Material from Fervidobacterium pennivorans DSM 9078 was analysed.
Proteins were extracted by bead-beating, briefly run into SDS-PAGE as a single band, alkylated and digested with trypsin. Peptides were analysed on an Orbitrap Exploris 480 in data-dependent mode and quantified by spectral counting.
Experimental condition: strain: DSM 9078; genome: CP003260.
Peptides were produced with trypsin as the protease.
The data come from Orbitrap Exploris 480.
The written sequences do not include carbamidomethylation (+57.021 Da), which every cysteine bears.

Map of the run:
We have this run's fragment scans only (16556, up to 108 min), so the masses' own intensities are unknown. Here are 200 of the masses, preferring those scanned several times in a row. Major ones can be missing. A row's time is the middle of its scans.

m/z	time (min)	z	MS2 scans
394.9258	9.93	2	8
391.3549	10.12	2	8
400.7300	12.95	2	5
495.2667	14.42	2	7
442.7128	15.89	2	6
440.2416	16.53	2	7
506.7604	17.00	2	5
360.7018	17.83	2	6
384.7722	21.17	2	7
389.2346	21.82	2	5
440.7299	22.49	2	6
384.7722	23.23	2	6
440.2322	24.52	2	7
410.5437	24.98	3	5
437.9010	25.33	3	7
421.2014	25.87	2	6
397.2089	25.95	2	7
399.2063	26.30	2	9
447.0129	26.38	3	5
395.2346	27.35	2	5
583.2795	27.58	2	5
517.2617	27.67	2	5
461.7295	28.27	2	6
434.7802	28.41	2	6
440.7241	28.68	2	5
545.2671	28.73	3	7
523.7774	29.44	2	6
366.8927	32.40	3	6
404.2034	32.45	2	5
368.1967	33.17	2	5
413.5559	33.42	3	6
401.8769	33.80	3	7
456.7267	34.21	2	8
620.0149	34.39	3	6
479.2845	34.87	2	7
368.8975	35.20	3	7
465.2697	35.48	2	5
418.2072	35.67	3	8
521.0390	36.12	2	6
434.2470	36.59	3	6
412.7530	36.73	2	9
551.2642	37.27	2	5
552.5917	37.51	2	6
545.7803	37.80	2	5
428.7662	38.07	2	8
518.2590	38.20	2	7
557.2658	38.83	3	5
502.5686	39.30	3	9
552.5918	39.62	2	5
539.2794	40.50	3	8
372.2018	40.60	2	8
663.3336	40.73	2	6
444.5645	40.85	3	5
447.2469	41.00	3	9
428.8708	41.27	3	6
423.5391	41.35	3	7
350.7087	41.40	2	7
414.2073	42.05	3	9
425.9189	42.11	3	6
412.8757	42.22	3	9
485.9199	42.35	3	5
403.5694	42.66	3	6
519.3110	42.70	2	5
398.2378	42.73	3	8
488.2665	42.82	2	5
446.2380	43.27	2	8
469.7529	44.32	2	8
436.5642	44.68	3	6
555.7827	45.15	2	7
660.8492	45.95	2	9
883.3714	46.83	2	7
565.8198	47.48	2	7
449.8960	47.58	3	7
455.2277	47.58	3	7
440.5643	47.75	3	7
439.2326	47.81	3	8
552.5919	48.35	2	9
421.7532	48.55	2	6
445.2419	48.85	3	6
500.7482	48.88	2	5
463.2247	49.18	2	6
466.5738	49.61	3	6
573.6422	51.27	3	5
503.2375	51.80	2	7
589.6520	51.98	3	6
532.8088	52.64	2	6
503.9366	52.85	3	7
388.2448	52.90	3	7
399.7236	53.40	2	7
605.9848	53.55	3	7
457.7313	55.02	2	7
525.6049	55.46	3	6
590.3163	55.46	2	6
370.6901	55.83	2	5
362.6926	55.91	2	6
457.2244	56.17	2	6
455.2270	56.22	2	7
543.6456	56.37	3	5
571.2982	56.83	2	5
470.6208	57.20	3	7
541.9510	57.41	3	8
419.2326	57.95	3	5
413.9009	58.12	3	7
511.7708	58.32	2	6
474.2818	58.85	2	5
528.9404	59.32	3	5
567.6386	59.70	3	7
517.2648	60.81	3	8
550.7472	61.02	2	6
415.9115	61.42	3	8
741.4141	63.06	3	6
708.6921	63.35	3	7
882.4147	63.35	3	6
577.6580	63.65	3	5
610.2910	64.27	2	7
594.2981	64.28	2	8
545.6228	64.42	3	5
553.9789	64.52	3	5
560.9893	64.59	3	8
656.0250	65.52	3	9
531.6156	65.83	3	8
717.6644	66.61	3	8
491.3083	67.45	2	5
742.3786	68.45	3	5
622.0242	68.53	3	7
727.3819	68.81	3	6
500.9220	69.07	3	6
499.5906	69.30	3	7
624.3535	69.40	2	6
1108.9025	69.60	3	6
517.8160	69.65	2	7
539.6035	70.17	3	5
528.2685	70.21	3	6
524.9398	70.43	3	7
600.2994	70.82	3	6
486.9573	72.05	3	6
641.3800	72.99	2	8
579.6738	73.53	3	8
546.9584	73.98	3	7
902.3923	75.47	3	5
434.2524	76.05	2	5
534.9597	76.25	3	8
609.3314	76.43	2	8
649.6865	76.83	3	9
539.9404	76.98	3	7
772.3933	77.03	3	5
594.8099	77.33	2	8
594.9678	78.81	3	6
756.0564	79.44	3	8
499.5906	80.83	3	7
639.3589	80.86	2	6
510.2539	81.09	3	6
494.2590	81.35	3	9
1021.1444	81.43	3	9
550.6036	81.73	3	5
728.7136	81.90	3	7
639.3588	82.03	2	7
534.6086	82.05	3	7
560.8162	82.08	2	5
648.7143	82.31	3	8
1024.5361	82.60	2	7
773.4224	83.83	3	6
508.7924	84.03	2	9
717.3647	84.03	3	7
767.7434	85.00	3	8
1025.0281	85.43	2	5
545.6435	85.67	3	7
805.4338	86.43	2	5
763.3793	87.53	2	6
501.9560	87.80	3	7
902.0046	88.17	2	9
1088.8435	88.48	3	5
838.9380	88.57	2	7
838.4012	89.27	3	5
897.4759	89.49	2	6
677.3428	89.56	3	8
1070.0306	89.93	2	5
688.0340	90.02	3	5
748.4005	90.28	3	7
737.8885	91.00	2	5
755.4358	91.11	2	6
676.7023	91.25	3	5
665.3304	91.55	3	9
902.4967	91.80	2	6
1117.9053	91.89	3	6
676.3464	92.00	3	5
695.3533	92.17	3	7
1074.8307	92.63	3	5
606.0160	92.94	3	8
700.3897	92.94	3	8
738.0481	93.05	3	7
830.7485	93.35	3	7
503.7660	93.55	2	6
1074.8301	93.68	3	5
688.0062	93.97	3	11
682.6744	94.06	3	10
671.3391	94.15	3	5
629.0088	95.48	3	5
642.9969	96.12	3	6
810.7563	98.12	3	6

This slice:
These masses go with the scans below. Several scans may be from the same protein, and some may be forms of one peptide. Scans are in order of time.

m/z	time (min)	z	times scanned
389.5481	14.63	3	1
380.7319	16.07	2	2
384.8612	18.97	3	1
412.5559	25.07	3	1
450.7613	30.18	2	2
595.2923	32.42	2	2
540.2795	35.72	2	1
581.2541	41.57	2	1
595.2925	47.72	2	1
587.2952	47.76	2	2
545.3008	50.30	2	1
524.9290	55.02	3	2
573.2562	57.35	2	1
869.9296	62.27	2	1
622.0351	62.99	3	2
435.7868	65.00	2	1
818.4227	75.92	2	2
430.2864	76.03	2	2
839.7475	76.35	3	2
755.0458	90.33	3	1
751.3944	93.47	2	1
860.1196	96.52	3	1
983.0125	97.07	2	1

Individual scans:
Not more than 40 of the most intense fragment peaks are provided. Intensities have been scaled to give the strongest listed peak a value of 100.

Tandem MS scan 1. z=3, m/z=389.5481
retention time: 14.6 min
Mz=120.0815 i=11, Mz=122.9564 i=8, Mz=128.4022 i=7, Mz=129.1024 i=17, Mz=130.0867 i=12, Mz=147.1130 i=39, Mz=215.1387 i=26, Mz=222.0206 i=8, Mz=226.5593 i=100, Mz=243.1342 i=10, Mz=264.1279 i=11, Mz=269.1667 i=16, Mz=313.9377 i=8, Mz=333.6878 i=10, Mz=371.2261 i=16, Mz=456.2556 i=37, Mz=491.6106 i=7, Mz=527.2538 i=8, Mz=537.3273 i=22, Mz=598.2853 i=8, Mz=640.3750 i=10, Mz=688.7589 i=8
Labelled peaks: 147.1130 y1+, 456.2556 b4+, 129.1024 y1-H2O+, 130.0867 y1-NH3+, 264.1279 y4++, 640.3750 b6+, 598.2853 y5+, 527.2538 y4+
Peptide candidates:
#1 RGIEIAHNEK (probable, 90%)
Protein: Amino acid/amide ABC transporter substrate-binding protein, HAAT family (Ferpe_1258, H9UCU5)

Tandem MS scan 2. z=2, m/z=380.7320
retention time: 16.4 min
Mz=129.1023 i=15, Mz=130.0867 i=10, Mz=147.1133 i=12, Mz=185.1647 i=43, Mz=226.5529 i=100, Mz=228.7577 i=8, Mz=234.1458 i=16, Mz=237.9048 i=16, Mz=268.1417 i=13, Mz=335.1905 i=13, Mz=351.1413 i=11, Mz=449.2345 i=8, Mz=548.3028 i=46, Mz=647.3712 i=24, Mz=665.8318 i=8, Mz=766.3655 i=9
Labelled peaks: 548.3028 y5+, 185.1647 a2+, 647.3712 y6+, 234.1458 y2+, 129.1023 y1-H2O+, 335.1905 y3+, 147.1133 y1+, 130.0867 y1-NH3+, 449.2345 y4+
Peptide candidates:
#1 IVVNTSK (secure, 99%)
Protein: O-glycosyl hydrolase (Ferpe_0453, H9UAQ0)

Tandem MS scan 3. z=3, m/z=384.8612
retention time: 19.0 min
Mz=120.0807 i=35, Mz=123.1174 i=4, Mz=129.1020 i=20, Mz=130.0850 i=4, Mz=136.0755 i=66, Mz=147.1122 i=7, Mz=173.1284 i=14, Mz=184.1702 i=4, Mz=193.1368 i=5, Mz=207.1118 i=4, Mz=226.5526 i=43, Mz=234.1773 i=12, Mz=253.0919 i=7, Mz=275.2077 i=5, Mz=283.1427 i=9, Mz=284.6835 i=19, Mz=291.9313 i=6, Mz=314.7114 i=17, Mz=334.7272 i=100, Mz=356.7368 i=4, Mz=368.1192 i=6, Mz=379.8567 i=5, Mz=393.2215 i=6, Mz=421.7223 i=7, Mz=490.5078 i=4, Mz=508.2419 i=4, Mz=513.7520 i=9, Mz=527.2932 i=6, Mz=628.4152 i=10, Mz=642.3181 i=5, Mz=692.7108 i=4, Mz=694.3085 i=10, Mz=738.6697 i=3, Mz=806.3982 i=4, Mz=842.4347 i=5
Labelled peaks: 136.0755 Y immonium, 120.0807 F immonium, 129.1020 y1-H2O+, 283.1427 a2+, 421.7223 y7++, 147.1122 y1+, 368.1192 int DHD, 527.2932 y4+, 642.3181 y5+, 842.4347 y7+, 275.2077 y2+, 130.0850 y1-NH3+
Peptide candidates:
#1 YFSIDHDKK (secure, 99%)
Protein: O-glycosyl hydrolase (Ferpe_0453, H9UAQ0)

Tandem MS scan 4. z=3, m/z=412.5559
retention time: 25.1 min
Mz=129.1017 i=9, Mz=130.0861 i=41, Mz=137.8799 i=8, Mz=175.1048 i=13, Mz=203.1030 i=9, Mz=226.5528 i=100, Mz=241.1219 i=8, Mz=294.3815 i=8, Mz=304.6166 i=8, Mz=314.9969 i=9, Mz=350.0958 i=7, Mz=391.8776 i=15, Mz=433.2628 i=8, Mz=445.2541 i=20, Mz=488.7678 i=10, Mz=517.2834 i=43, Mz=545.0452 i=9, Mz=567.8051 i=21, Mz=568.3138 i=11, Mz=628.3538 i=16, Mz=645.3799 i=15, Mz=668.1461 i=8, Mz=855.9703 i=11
Labelled peaks: 517.2834 y10++, 567.8051 y11++, 445.2541 y8++, 628.3538 y6-NH3+, 645.3799 y6+, 175.1048 a2+, 488.7678 y9++, 203.1030 b2+
Peptide candidates:
#1 TTGSMIGGSLRR (probable, 90%)
Protein: O-glycosyl hydrolase (Ferpe_0453, H9UAQ0)

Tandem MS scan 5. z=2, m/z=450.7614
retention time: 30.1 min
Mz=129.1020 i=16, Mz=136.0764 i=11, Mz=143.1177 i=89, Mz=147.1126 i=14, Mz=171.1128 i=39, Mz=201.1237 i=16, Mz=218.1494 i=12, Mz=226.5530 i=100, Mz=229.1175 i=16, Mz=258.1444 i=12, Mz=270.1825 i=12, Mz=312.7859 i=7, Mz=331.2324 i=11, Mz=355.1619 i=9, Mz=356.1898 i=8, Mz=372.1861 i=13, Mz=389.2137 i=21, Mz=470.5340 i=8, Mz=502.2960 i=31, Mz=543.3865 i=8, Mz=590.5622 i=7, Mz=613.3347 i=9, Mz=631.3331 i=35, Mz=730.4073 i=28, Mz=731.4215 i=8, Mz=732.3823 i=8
Labelled peaks: 143.1177 a2+, 171.1128 b2+, 631.3331 y5+, 502.2960 y4+, 730.4073 y6+, 389.2137 y3+, 229.1175 int VE, 201.1237 int VE-CO, 129.1020 y1-H2O+, 147.1126 y1+, 372.1861 y3-NH3+, 258.1444 y2-NH3+, 270.1825 b3+, 613.3347 y5-H2O+, 356.1898 int INQ
Peptide candidates:
#1 GLVEINQK (secure, 99%)
Protein: O-glycosyl hydrolase (Ferpe_0453, H9UAQ0)

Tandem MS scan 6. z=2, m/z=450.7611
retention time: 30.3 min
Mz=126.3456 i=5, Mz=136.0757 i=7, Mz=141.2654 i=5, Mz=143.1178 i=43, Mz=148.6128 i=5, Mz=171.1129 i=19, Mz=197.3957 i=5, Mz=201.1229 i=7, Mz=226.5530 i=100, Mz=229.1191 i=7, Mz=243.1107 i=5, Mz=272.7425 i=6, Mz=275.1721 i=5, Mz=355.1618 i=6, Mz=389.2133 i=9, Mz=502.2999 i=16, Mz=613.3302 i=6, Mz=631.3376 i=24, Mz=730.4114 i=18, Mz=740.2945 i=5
The same precursor as scan 5 and at about the same time. The peaks in common include scan 5's b2+, y3+, y4+, y5+ and y6+.
Labelled peaks: 143.1178 a2+, 631.3376 y5+, 171.1129 b2+, 730.4114 y6+, 502.2999 y4+, 389.2133 y3+, 201.1229 int VE-CO, 229.1191 int VE, 613.3302 y5-H2O+, 275.1721 y2+, 243.1107 int NQ
Peptide candidates:
#1 GLVEINQK (secure, 99%)
Protein: O-glycosyl hydrolase (Ferpe_0453, H9UAQ0)

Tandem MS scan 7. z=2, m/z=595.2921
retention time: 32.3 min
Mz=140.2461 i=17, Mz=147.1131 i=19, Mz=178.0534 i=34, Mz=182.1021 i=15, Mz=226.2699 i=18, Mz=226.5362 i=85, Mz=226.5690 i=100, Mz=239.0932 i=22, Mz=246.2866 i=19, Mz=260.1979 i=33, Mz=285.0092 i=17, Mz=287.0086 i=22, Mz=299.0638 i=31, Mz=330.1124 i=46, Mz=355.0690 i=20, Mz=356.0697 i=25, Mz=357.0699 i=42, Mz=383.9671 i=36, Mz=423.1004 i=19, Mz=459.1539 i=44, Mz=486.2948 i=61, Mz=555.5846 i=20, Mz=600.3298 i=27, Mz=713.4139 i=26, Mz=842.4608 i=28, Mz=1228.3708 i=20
Labelled peaks: 486.2948 y4+, 330.1124 b3-H2O+, 459.1539 b4-H2O+, 260.1979 y2+, 842.4608 y7+, 600.3298 y5+, 713.4139 y6+, 147.1131 y1+
Peptide candidates:
#1 EAM[Oxidation]EINPELK (secure, 99%)
Protein: O-glycosyl hydrolase (Ferpe_0453, H9UAQ0)

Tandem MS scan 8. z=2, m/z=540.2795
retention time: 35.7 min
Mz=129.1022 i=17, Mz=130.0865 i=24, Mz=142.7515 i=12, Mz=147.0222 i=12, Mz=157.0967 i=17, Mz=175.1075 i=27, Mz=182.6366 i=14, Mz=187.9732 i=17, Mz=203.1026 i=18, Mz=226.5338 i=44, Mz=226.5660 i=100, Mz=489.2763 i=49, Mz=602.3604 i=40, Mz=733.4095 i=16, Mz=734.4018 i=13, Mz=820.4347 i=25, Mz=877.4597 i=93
Labelled peaks: 877.4597 y9+, 489.2763 y5+, 602.3604 y6+, 175.1075 a2+, 820.4347 y8+, 203.1026 b2+, 733.4095 y7+
Peptide candidates:
#1 TTGSMIGGSLR (secure, 99%)
Protein: O-glycosyl hydrolase (Ferpe_0453, H9UAQ0)

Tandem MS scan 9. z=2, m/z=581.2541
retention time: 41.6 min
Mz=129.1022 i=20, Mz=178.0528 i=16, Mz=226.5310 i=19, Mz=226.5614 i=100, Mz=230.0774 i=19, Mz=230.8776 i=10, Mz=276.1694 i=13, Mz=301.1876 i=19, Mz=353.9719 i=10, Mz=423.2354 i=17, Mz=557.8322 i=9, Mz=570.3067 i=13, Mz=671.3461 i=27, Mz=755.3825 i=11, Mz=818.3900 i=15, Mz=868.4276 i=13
Labelled peaks: 671.3461 y5+, 230.0774 b2+, 423.2354 y3+, 818.3900 y6+, 276.1694 y2+, 570.3067 y4+, 868.4276 y7-CH4SO+
Peptide candidates:
#1 NDNM[Oxidation]TFFTR (secure, 99%)
Protein: Amino acid/amide ABC transporter substrate-binding protein, HAAT family (Ferpe_1258, H9UCU5)

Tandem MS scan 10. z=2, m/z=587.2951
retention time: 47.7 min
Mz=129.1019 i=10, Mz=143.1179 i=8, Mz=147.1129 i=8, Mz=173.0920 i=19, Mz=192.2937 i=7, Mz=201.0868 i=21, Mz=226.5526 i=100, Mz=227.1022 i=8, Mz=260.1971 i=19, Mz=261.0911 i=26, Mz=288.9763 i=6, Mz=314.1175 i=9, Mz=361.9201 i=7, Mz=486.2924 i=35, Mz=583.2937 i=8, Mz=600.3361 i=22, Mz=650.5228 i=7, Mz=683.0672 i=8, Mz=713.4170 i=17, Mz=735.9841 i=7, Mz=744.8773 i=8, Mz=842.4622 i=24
Compared with scan 7, the neutral mass is about 15.99 Da lighter. Shared peaks include that scan's y1+, y2+, y4+, y5+, y6+ and y7+.
Labelled peaks: 486.2924 y4+, 261.0911 int ME, 842.4622 y7+, 600.3361 y5+, 201.0868 b2+, 260.1971 y2+, 173.0920 a2+, 713.4170 y6+, 129.1019 y1-H2O+, 314.1175 b3-H2O+, 147.1129 y1+, 227.1022 int PE
Peptide candidates:
#1 EAMEINPELK (secure, 99%)
Protein: O-glycosyl hydrolase (Ferpe_0453, H9UAQ0)

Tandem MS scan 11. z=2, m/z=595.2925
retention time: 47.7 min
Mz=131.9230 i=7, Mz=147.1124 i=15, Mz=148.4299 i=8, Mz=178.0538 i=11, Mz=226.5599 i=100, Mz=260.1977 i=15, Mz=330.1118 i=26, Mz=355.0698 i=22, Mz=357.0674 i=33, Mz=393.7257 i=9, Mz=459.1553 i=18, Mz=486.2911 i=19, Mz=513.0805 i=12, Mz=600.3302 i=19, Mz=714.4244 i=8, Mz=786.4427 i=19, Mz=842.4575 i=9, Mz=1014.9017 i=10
Same precursor as scan 7, but 15 min later. The peaks in common include scan 7's y1+, y2+, y4+, y5+ and y7+.
Labelled peaks: 330.1118 b3-H2O+, 600.3302 y5+, 486.2911 y4+, 459.1553 b4-H2O+, 260.1977 y2+, 147.1124 y1+, 842.4575 y7+
Peptide candidates:
#1 EAM[Oxidation]EINPELK (secure, 99%)
Protein: O-glycosyl hydrolase (Ferpe_0453, H9UAQ0)

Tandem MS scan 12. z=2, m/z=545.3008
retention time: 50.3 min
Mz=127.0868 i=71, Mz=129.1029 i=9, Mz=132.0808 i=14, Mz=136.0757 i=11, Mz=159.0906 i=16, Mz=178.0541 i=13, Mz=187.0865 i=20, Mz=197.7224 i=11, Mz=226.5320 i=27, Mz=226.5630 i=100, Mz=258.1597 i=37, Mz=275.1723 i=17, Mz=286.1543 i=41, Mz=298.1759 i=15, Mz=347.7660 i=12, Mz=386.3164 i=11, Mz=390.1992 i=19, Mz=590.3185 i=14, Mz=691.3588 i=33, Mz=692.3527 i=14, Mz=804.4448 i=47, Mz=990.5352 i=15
Labelled peaks: 804.4448 y7+, 286.1543 b2+, 258.1597 a2+, 691.3588 y6+, 390.1992 y3+, 275.1723 y2+, 159.0906 W immonium, 990.5352 y8+, 590.3185 y5+, 129.1029 y1-H2O+
Peptide candidates:
#1 VWLTTVDQK (secure, 99%)
Protein: O-glycosyl hydrolase (Ferpe_0453, H9UAQ0)

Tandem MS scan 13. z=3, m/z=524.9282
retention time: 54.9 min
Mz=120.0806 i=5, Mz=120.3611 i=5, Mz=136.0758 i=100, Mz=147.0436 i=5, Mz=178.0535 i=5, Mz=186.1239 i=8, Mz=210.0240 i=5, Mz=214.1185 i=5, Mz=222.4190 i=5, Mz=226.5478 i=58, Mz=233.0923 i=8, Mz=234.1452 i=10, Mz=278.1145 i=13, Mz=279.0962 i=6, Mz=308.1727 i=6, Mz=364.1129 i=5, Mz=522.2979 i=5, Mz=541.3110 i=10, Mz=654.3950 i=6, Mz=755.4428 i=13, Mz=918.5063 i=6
Labelled peaks: 136.0758 Y immonium, 278.1145 b2+, 755.4428 y7+, 234.1452 y2+, 541.3110 y5+, 186.1239 int NV-CO, 918.5063 y8+, 279.0962 int DY, 308.1727 int LGH, 654.3950 y6+, 214.1185 int NV
Peptide candidates:
#1 YNVDYYTLGHISK (secure, 99%)
Protein: O-glycosyl hydrolase (Ferpe_0453, H9UAQ0)

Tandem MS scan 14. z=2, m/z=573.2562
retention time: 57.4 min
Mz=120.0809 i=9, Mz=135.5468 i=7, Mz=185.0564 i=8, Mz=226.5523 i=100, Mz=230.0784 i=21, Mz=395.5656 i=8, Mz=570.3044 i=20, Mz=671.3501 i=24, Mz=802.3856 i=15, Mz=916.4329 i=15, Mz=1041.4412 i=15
Compared with scan 9, the neutral mass is about 16.00 Da lighter. Recurring here: that scan's b2+, y4+ and y5+. Shifted by that mass: that scan's y6+ to 802.3856.
Labelled peaks: 671.3501 y5+, 230.0784 b2+, 570.3044 y4+, 916.4329 y7+, 802.3856 y6+, 120.0809 F immonium
Peptide candidates:
#1 NDNMTFFTR (secure, 99%)
Protein: Amino acid/amide ABC transporter substrate-binding protein, HAAT family (Ferpe_1258, H9UCU5)

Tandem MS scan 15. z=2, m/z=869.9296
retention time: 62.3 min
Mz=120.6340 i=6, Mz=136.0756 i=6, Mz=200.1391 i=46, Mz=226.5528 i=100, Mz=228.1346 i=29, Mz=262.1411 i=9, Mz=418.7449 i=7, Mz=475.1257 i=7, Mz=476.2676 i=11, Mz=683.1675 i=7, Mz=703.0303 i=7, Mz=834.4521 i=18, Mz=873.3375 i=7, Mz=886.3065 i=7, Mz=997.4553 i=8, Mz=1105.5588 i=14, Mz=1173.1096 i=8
Labelled peaks: 200.1391 a2+, 228.1346 b2+, 834.4521 y8+, 1105.5588 y11+, 476.2676 y4+, 262.1411 y2+, 136.0756 Y immonium
Peptide candidates:
#1 NIENYDGVTGSITIDK (probable, 90%)
Protein: Amino acid/amide ABC transporter substrate-binding protein, HAAT family (Ferpe_1258, H9UCU5)

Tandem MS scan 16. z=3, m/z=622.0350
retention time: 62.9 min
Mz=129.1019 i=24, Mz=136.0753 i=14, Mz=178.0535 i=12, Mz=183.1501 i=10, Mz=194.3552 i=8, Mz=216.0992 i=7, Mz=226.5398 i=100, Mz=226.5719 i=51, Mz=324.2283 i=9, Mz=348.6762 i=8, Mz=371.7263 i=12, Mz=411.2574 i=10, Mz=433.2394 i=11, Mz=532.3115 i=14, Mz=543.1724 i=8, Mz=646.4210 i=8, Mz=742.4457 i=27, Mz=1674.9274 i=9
Labelled peaks: 742.4457 y7+, 129.1019 y1-H2O+, 532.3115 y5+, 371.7263 y7++, 433.2394 y4+
Peptide candidates:
#1 KIPLLSPASTNPLVTQGK (uncertain, 60%)
Protein: Amino acid/amide ABC transporter substrate-binding protein, HAAT family (Ferpe_1258, H9UCU5), if the peptide is right

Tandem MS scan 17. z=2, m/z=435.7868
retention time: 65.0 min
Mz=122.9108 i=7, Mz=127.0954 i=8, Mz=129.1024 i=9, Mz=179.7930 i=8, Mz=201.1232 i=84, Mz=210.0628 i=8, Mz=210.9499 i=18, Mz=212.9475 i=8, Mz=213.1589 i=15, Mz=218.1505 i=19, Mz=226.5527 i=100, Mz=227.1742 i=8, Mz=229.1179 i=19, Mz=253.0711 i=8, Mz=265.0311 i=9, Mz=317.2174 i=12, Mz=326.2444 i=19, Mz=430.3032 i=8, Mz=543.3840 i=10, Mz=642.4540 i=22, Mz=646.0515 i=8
Labelled peaks: 201.1232 a2+, 642.4540 y6+, 229.1179 b2+, 326.2444 int IVI, 218.1505 y2+, 213.1589 int IV, 317.2174 y3+, 543.3840 y5+, 129.1024 y1-H2O+, 430.3032 y4+, 227.1742 int IL
Peptide candidates:
#1 DIVILVAK (secure, 99%)
Protein: Amino acid/amide ABC transporter substrate-binding protein, HAAT family (Ferpe_1258, H9UCU5)

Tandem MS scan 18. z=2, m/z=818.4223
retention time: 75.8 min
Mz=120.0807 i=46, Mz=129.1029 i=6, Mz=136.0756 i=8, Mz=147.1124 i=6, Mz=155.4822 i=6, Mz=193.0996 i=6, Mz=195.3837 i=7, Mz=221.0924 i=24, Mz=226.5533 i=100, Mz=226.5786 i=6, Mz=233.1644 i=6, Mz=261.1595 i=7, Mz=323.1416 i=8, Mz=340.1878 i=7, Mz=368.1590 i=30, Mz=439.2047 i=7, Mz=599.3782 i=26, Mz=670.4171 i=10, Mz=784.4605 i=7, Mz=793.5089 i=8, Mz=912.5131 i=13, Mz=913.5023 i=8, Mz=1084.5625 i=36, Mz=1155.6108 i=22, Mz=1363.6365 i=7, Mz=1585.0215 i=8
Labelled peaks: 120.0807 F immonium, 1084.5625 y11+, 368.1590 b3+, 599.3782 y5+, 221.0924 b2+, 1155.6108 y12+, 912.5131 y9+, 670.4171 y6+, 136.0756 Y immonium, 261.1595 int FL, 340.1878 int PEL, 784.4605 y7+, 233.1644 int FL-CO, 147.1124 y1+, 129.1029 y1-H2O+, 193.0996 a2+
Peptide candidates:
#1 GYFLAGDGANAPELIK (favoured, 80%)
#2 GYFLAGDGANAPELLK (outside chance, 15%)
Protein: Amino acid/amide ABC transporter substrate-binding protein, HAAT family (Ferpe_1258, H9UCU5)

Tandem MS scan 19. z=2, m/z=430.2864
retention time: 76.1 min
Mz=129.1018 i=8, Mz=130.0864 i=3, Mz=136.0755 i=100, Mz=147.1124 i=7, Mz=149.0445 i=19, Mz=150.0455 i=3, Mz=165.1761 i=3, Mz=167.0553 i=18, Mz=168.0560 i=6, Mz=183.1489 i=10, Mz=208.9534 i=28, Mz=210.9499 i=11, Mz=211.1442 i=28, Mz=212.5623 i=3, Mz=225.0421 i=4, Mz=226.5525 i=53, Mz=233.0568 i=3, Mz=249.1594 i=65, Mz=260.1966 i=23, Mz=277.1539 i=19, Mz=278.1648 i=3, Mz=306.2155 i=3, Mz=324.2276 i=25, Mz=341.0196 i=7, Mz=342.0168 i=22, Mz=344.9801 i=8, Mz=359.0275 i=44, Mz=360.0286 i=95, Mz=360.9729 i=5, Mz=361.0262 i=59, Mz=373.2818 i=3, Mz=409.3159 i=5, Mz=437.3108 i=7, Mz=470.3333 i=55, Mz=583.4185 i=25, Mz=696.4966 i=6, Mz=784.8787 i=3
Labelled peaks: 136.0755 Y immonium, 249.1594 a2+, 470.3333 y4+, 583.4185 y5+, 324.2276 int IIP, 260.1966 y2+, 277.1539 b2+, 129.1018 y1-H2O+, 147.1124 y1+, 437.3108 int IIPL, 696.4966 y6+, 373.2818 y3+, 130.0864 y1-NH3+
Peptide candidates:
#1 YIIPLLK (secure, 99%)
Protein: O-glycosyl hydrolase (Ferpe_0453, H9UAQ0)

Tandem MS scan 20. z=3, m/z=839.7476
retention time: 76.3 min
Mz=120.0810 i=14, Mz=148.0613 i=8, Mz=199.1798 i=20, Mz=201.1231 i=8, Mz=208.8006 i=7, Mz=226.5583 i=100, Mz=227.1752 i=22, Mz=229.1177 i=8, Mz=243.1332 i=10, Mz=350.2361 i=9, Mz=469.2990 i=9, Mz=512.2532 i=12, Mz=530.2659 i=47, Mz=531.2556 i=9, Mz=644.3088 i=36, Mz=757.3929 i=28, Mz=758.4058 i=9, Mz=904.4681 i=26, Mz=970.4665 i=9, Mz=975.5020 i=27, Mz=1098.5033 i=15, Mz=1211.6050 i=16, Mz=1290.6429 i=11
Labelled peaks: 530.2659 y5+, 644.3088 y6+, 757.3929 y7+, 975.5020 y9+, 904.4681 y8+, 120.0810 F immonium, 512.2532 y5-H2O+, 1290.6429 y12+, 243.1332 int LE, 201.1231 a2+, 229.1177 b2+
Peptide candidates:
#1 IDSYTYQDKLESVAFLNPNGSR (probable, 90%)
Protein: O-glycosyl hydrolase (Ferpe_0453, H9UAQ0)

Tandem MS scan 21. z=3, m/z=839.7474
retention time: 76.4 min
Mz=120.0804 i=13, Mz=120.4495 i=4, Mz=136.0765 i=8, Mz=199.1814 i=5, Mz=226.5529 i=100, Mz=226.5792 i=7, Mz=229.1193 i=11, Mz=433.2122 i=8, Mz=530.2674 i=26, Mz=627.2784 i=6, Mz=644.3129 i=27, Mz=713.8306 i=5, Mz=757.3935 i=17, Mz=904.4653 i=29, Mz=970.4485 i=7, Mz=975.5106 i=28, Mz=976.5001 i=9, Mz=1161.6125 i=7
The same precursor as scan 20 and at about the same time. The peaks in common include scan 20's b2+, y5+, y6+, y7+, y8+ and y9+.
Labelled peaks: 904.4653 y8+, 975.5106 y9+, 644.3129 y6+, 530.2674 y5+, 757.3935 y7+, 120.0804 F immonium, 229.1193 b2+, 433.2122 y4+, 136.0765 Y immonium, 1161.6125 y11+, 627.2784 y6-NH3+, 713.8306 b12-NH3++
Peptide candidates:
#1 IDSYTYQDKLESVAFLNPNGSR (probable, 90%)
Protein: O-glycosyl hydrolase (Ferpe_0453, H9UAQ0)

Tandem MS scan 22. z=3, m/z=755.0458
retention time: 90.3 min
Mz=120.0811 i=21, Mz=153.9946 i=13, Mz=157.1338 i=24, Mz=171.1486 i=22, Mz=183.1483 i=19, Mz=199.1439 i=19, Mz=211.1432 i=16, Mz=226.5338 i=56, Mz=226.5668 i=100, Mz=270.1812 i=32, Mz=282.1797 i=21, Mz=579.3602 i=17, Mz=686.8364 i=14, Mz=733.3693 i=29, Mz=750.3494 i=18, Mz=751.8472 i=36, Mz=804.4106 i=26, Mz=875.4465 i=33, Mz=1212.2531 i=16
Labelled peaks: 875.4465 y9+, 270.1812 b3+, 733.3693 y7+, 804.4106 y8+, 171.1486 a2+, 199.1439 b2+
Peptide candidates:
#1 VVAVIGEIMSGNSMAAGELAESK (uncertain, 60%)
Protein: Amino acid/amide ABC transporter substrate-binding protein, HAAT family (Ferpe_1258, H9UCU5), if the peptide is right

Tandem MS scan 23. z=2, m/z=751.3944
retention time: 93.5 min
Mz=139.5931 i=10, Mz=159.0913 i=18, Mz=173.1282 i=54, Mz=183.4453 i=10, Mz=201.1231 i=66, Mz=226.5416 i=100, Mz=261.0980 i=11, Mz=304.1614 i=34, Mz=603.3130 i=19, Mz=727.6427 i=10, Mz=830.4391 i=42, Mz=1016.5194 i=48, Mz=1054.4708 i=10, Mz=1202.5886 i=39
Labelled peaks: 201.1231 b2+, 173.1282 a2+, 1016.5194 y8+, 830.4391 y7+, 1202.5886 y9+, 304.1614 y2+, 603.3130 y5+, 159.0913 W immonium
Peptide candidates:
#1 TVVWWNIALDER (secure, 99%)
Protein: O-glycosyl hydrolase (Ferpe_0453, H9UAQ0)

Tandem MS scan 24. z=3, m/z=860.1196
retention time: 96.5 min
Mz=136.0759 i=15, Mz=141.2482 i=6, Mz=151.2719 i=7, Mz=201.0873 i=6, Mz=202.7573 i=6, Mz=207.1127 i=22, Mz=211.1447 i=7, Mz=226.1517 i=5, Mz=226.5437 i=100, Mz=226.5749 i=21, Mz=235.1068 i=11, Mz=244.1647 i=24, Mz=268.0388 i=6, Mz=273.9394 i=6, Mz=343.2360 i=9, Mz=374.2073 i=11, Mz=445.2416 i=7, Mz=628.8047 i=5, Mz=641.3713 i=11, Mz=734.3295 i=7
Labelled peaks: 244.1647 y2+, 207.1127 a2+, 136.0759 Y immonium, 235.1068 b2+, 374.2073 int PIY, 343.2360 y3+, 445.2416 int PIYA, 734.3295 b7+
Peptide candidates:
#1 AYEAEGIPIYAITVQNEPLYVPK (uncertain, 60%)
Protein: O-glycosyl hydrolase (Ferpe_0453, H9UAQ0), if the peptide is right

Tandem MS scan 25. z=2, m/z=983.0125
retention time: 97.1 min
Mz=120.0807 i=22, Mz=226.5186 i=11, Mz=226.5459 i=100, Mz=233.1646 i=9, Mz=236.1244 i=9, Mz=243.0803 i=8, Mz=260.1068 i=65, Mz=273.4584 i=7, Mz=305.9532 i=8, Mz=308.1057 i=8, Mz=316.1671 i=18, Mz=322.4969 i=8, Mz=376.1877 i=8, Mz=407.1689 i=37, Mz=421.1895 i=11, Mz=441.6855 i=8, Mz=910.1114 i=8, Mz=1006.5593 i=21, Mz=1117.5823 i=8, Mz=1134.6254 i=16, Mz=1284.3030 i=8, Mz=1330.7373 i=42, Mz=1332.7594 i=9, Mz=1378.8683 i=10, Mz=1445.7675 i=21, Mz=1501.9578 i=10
Labelled peaks: 260.1068 b2+, 1330.7373 y13+, 120.0807 F immonium, 1006.5593 y10+, 1445.7675 y14+, 1134.6254 y11+, 421.1895 int CFI, 1117.5823 y11-NH3+, 308.1057 int CF, 376.1877 int FID
Peptide candidates:
#1 VCFIDPVQGTALAEFAVK (probable, 90%)
Protein: Amino acid/amide ABC transporter substrate-binding protein, HAAT family (Ferpe_1258, H9UCU5)

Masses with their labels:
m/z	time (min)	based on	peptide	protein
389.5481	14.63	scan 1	RGIEIAHNEK	Amino acid/amide ABC transporter substrate-binding protein, HAAT family (H9UCU5)
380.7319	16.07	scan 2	IVVNTSK	O-glycosyl hydrolase (H9UAQ0)
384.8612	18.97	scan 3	YFSIDHDKK	O-glycosyl hydrolase (H9UAQ0)
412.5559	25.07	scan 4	TTGSMIGGSLRR	O-glycosyl hydrolase (H9UAQ0)
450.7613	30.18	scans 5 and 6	GLVEINQK	O-glycosyl hydrolase (H9UAQ0)
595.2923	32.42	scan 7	EAM[Oxidation]EINPELK	O-glycosyl hydrolase (H9UAQ0)
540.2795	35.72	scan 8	TTGSMIGGSLR	O-glycosyl hydrolase (H9UAQ0)
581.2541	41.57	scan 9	NDNM[Oxidation]TFFTR	Amino acid/amide ABC transporter substrate-binding protein, HAAT family (H9UCU5)
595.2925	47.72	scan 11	EAM[Oxidation]EINPELK	O-glycosyl hydrolase (H9UAQ0)
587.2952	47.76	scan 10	EAMEINPELK	O-glycosyl hydrolase (H9UAQ0)
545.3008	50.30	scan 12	VWLTTVDQK	O-glycosyl hydrolase (H9UAQ0)
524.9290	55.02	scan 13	YNVDYYTLGHISK	O-glycosyl hydrolase (H9UAQ0)
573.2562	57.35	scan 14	NDNMTFFTR	Amino acid/amide ABC transporter substrate-binding protein, HAAT family (H9UCU5)
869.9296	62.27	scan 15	NIENYDGVTGSITIDK	Amino acid/amide ABC transporter substrate-binding protein, HAAT family (H9UCU5)
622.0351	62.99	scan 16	KIPLLSPASTNPLVTQGK (uncertain)	Amino acid/amide ABC transporter substrate-binding protein, HAAT family (H9UCU5), if the peptide is right
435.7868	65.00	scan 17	DIVILVAK	Amino acid/amide ABC transporter substrate-binding protein, HAAT family (H9UCU5)
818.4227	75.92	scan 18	GYFLAGDGANAPELIK (I or L uncertain)	Amino acid/amide ABC transporter substrate-binding protein, HAAT family (H9UCU5)
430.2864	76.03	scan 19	YIIPLLK	O-glycosyl hydrolase (H9UAQ0)
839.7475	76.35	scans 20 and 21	IDSYTYQDKLESVAFLNPNGSR	O-glycosyl hydrolase (H9UAQ0)
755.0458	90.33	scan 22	VVAVIGEIMSGNSMAAGELAESK (uncertain)	Amino acid/amide ABC transporter substrate-binding protein, HAAT family (H9UCU5), if the peptide is right
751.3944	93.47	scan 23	TVVWWNIALDER	O-glycosyl hydrolase (H9UAQ0)
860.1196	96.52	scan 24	AYEAEGIPIYAITVQNEPLYVPK (uncertain)	O-glycosyl hydrolase (H9UAQ0), if the peptide is right
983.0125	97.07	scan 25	VCFIDPVQGTALAEFAVK	Amino acid/amide ABC transporter substrate-binding protein, HAAT family (H9UCU5)

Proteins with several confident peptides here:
- Scans 1, 9, 14, 15, 17, 18 and 25: 6 peptides of Amino acid/amide ABC transporter substrate-binding protein, HAAT family (Ferpe_1258, H9UCU5). These scans cover residues 46-55, 136-153, 239-254, 329-344 and 351-367 of its 374 residues. Scans 16 and 22 may belong here too.
- Scans 2, 3, 4, 5, 6, 7, 8, 10, 11, 12, 13, 19, 20, 21 and 23: 11 peptides of O-glycosyl hydrolase (Ferpe_0453, H9UAQ0). These scans cover residues 52-60, 82-88, 167-192, 206-217, 376-387, 400-407, 413-425 and 434-455 of its 495 residues. Scan 24 may belong here too.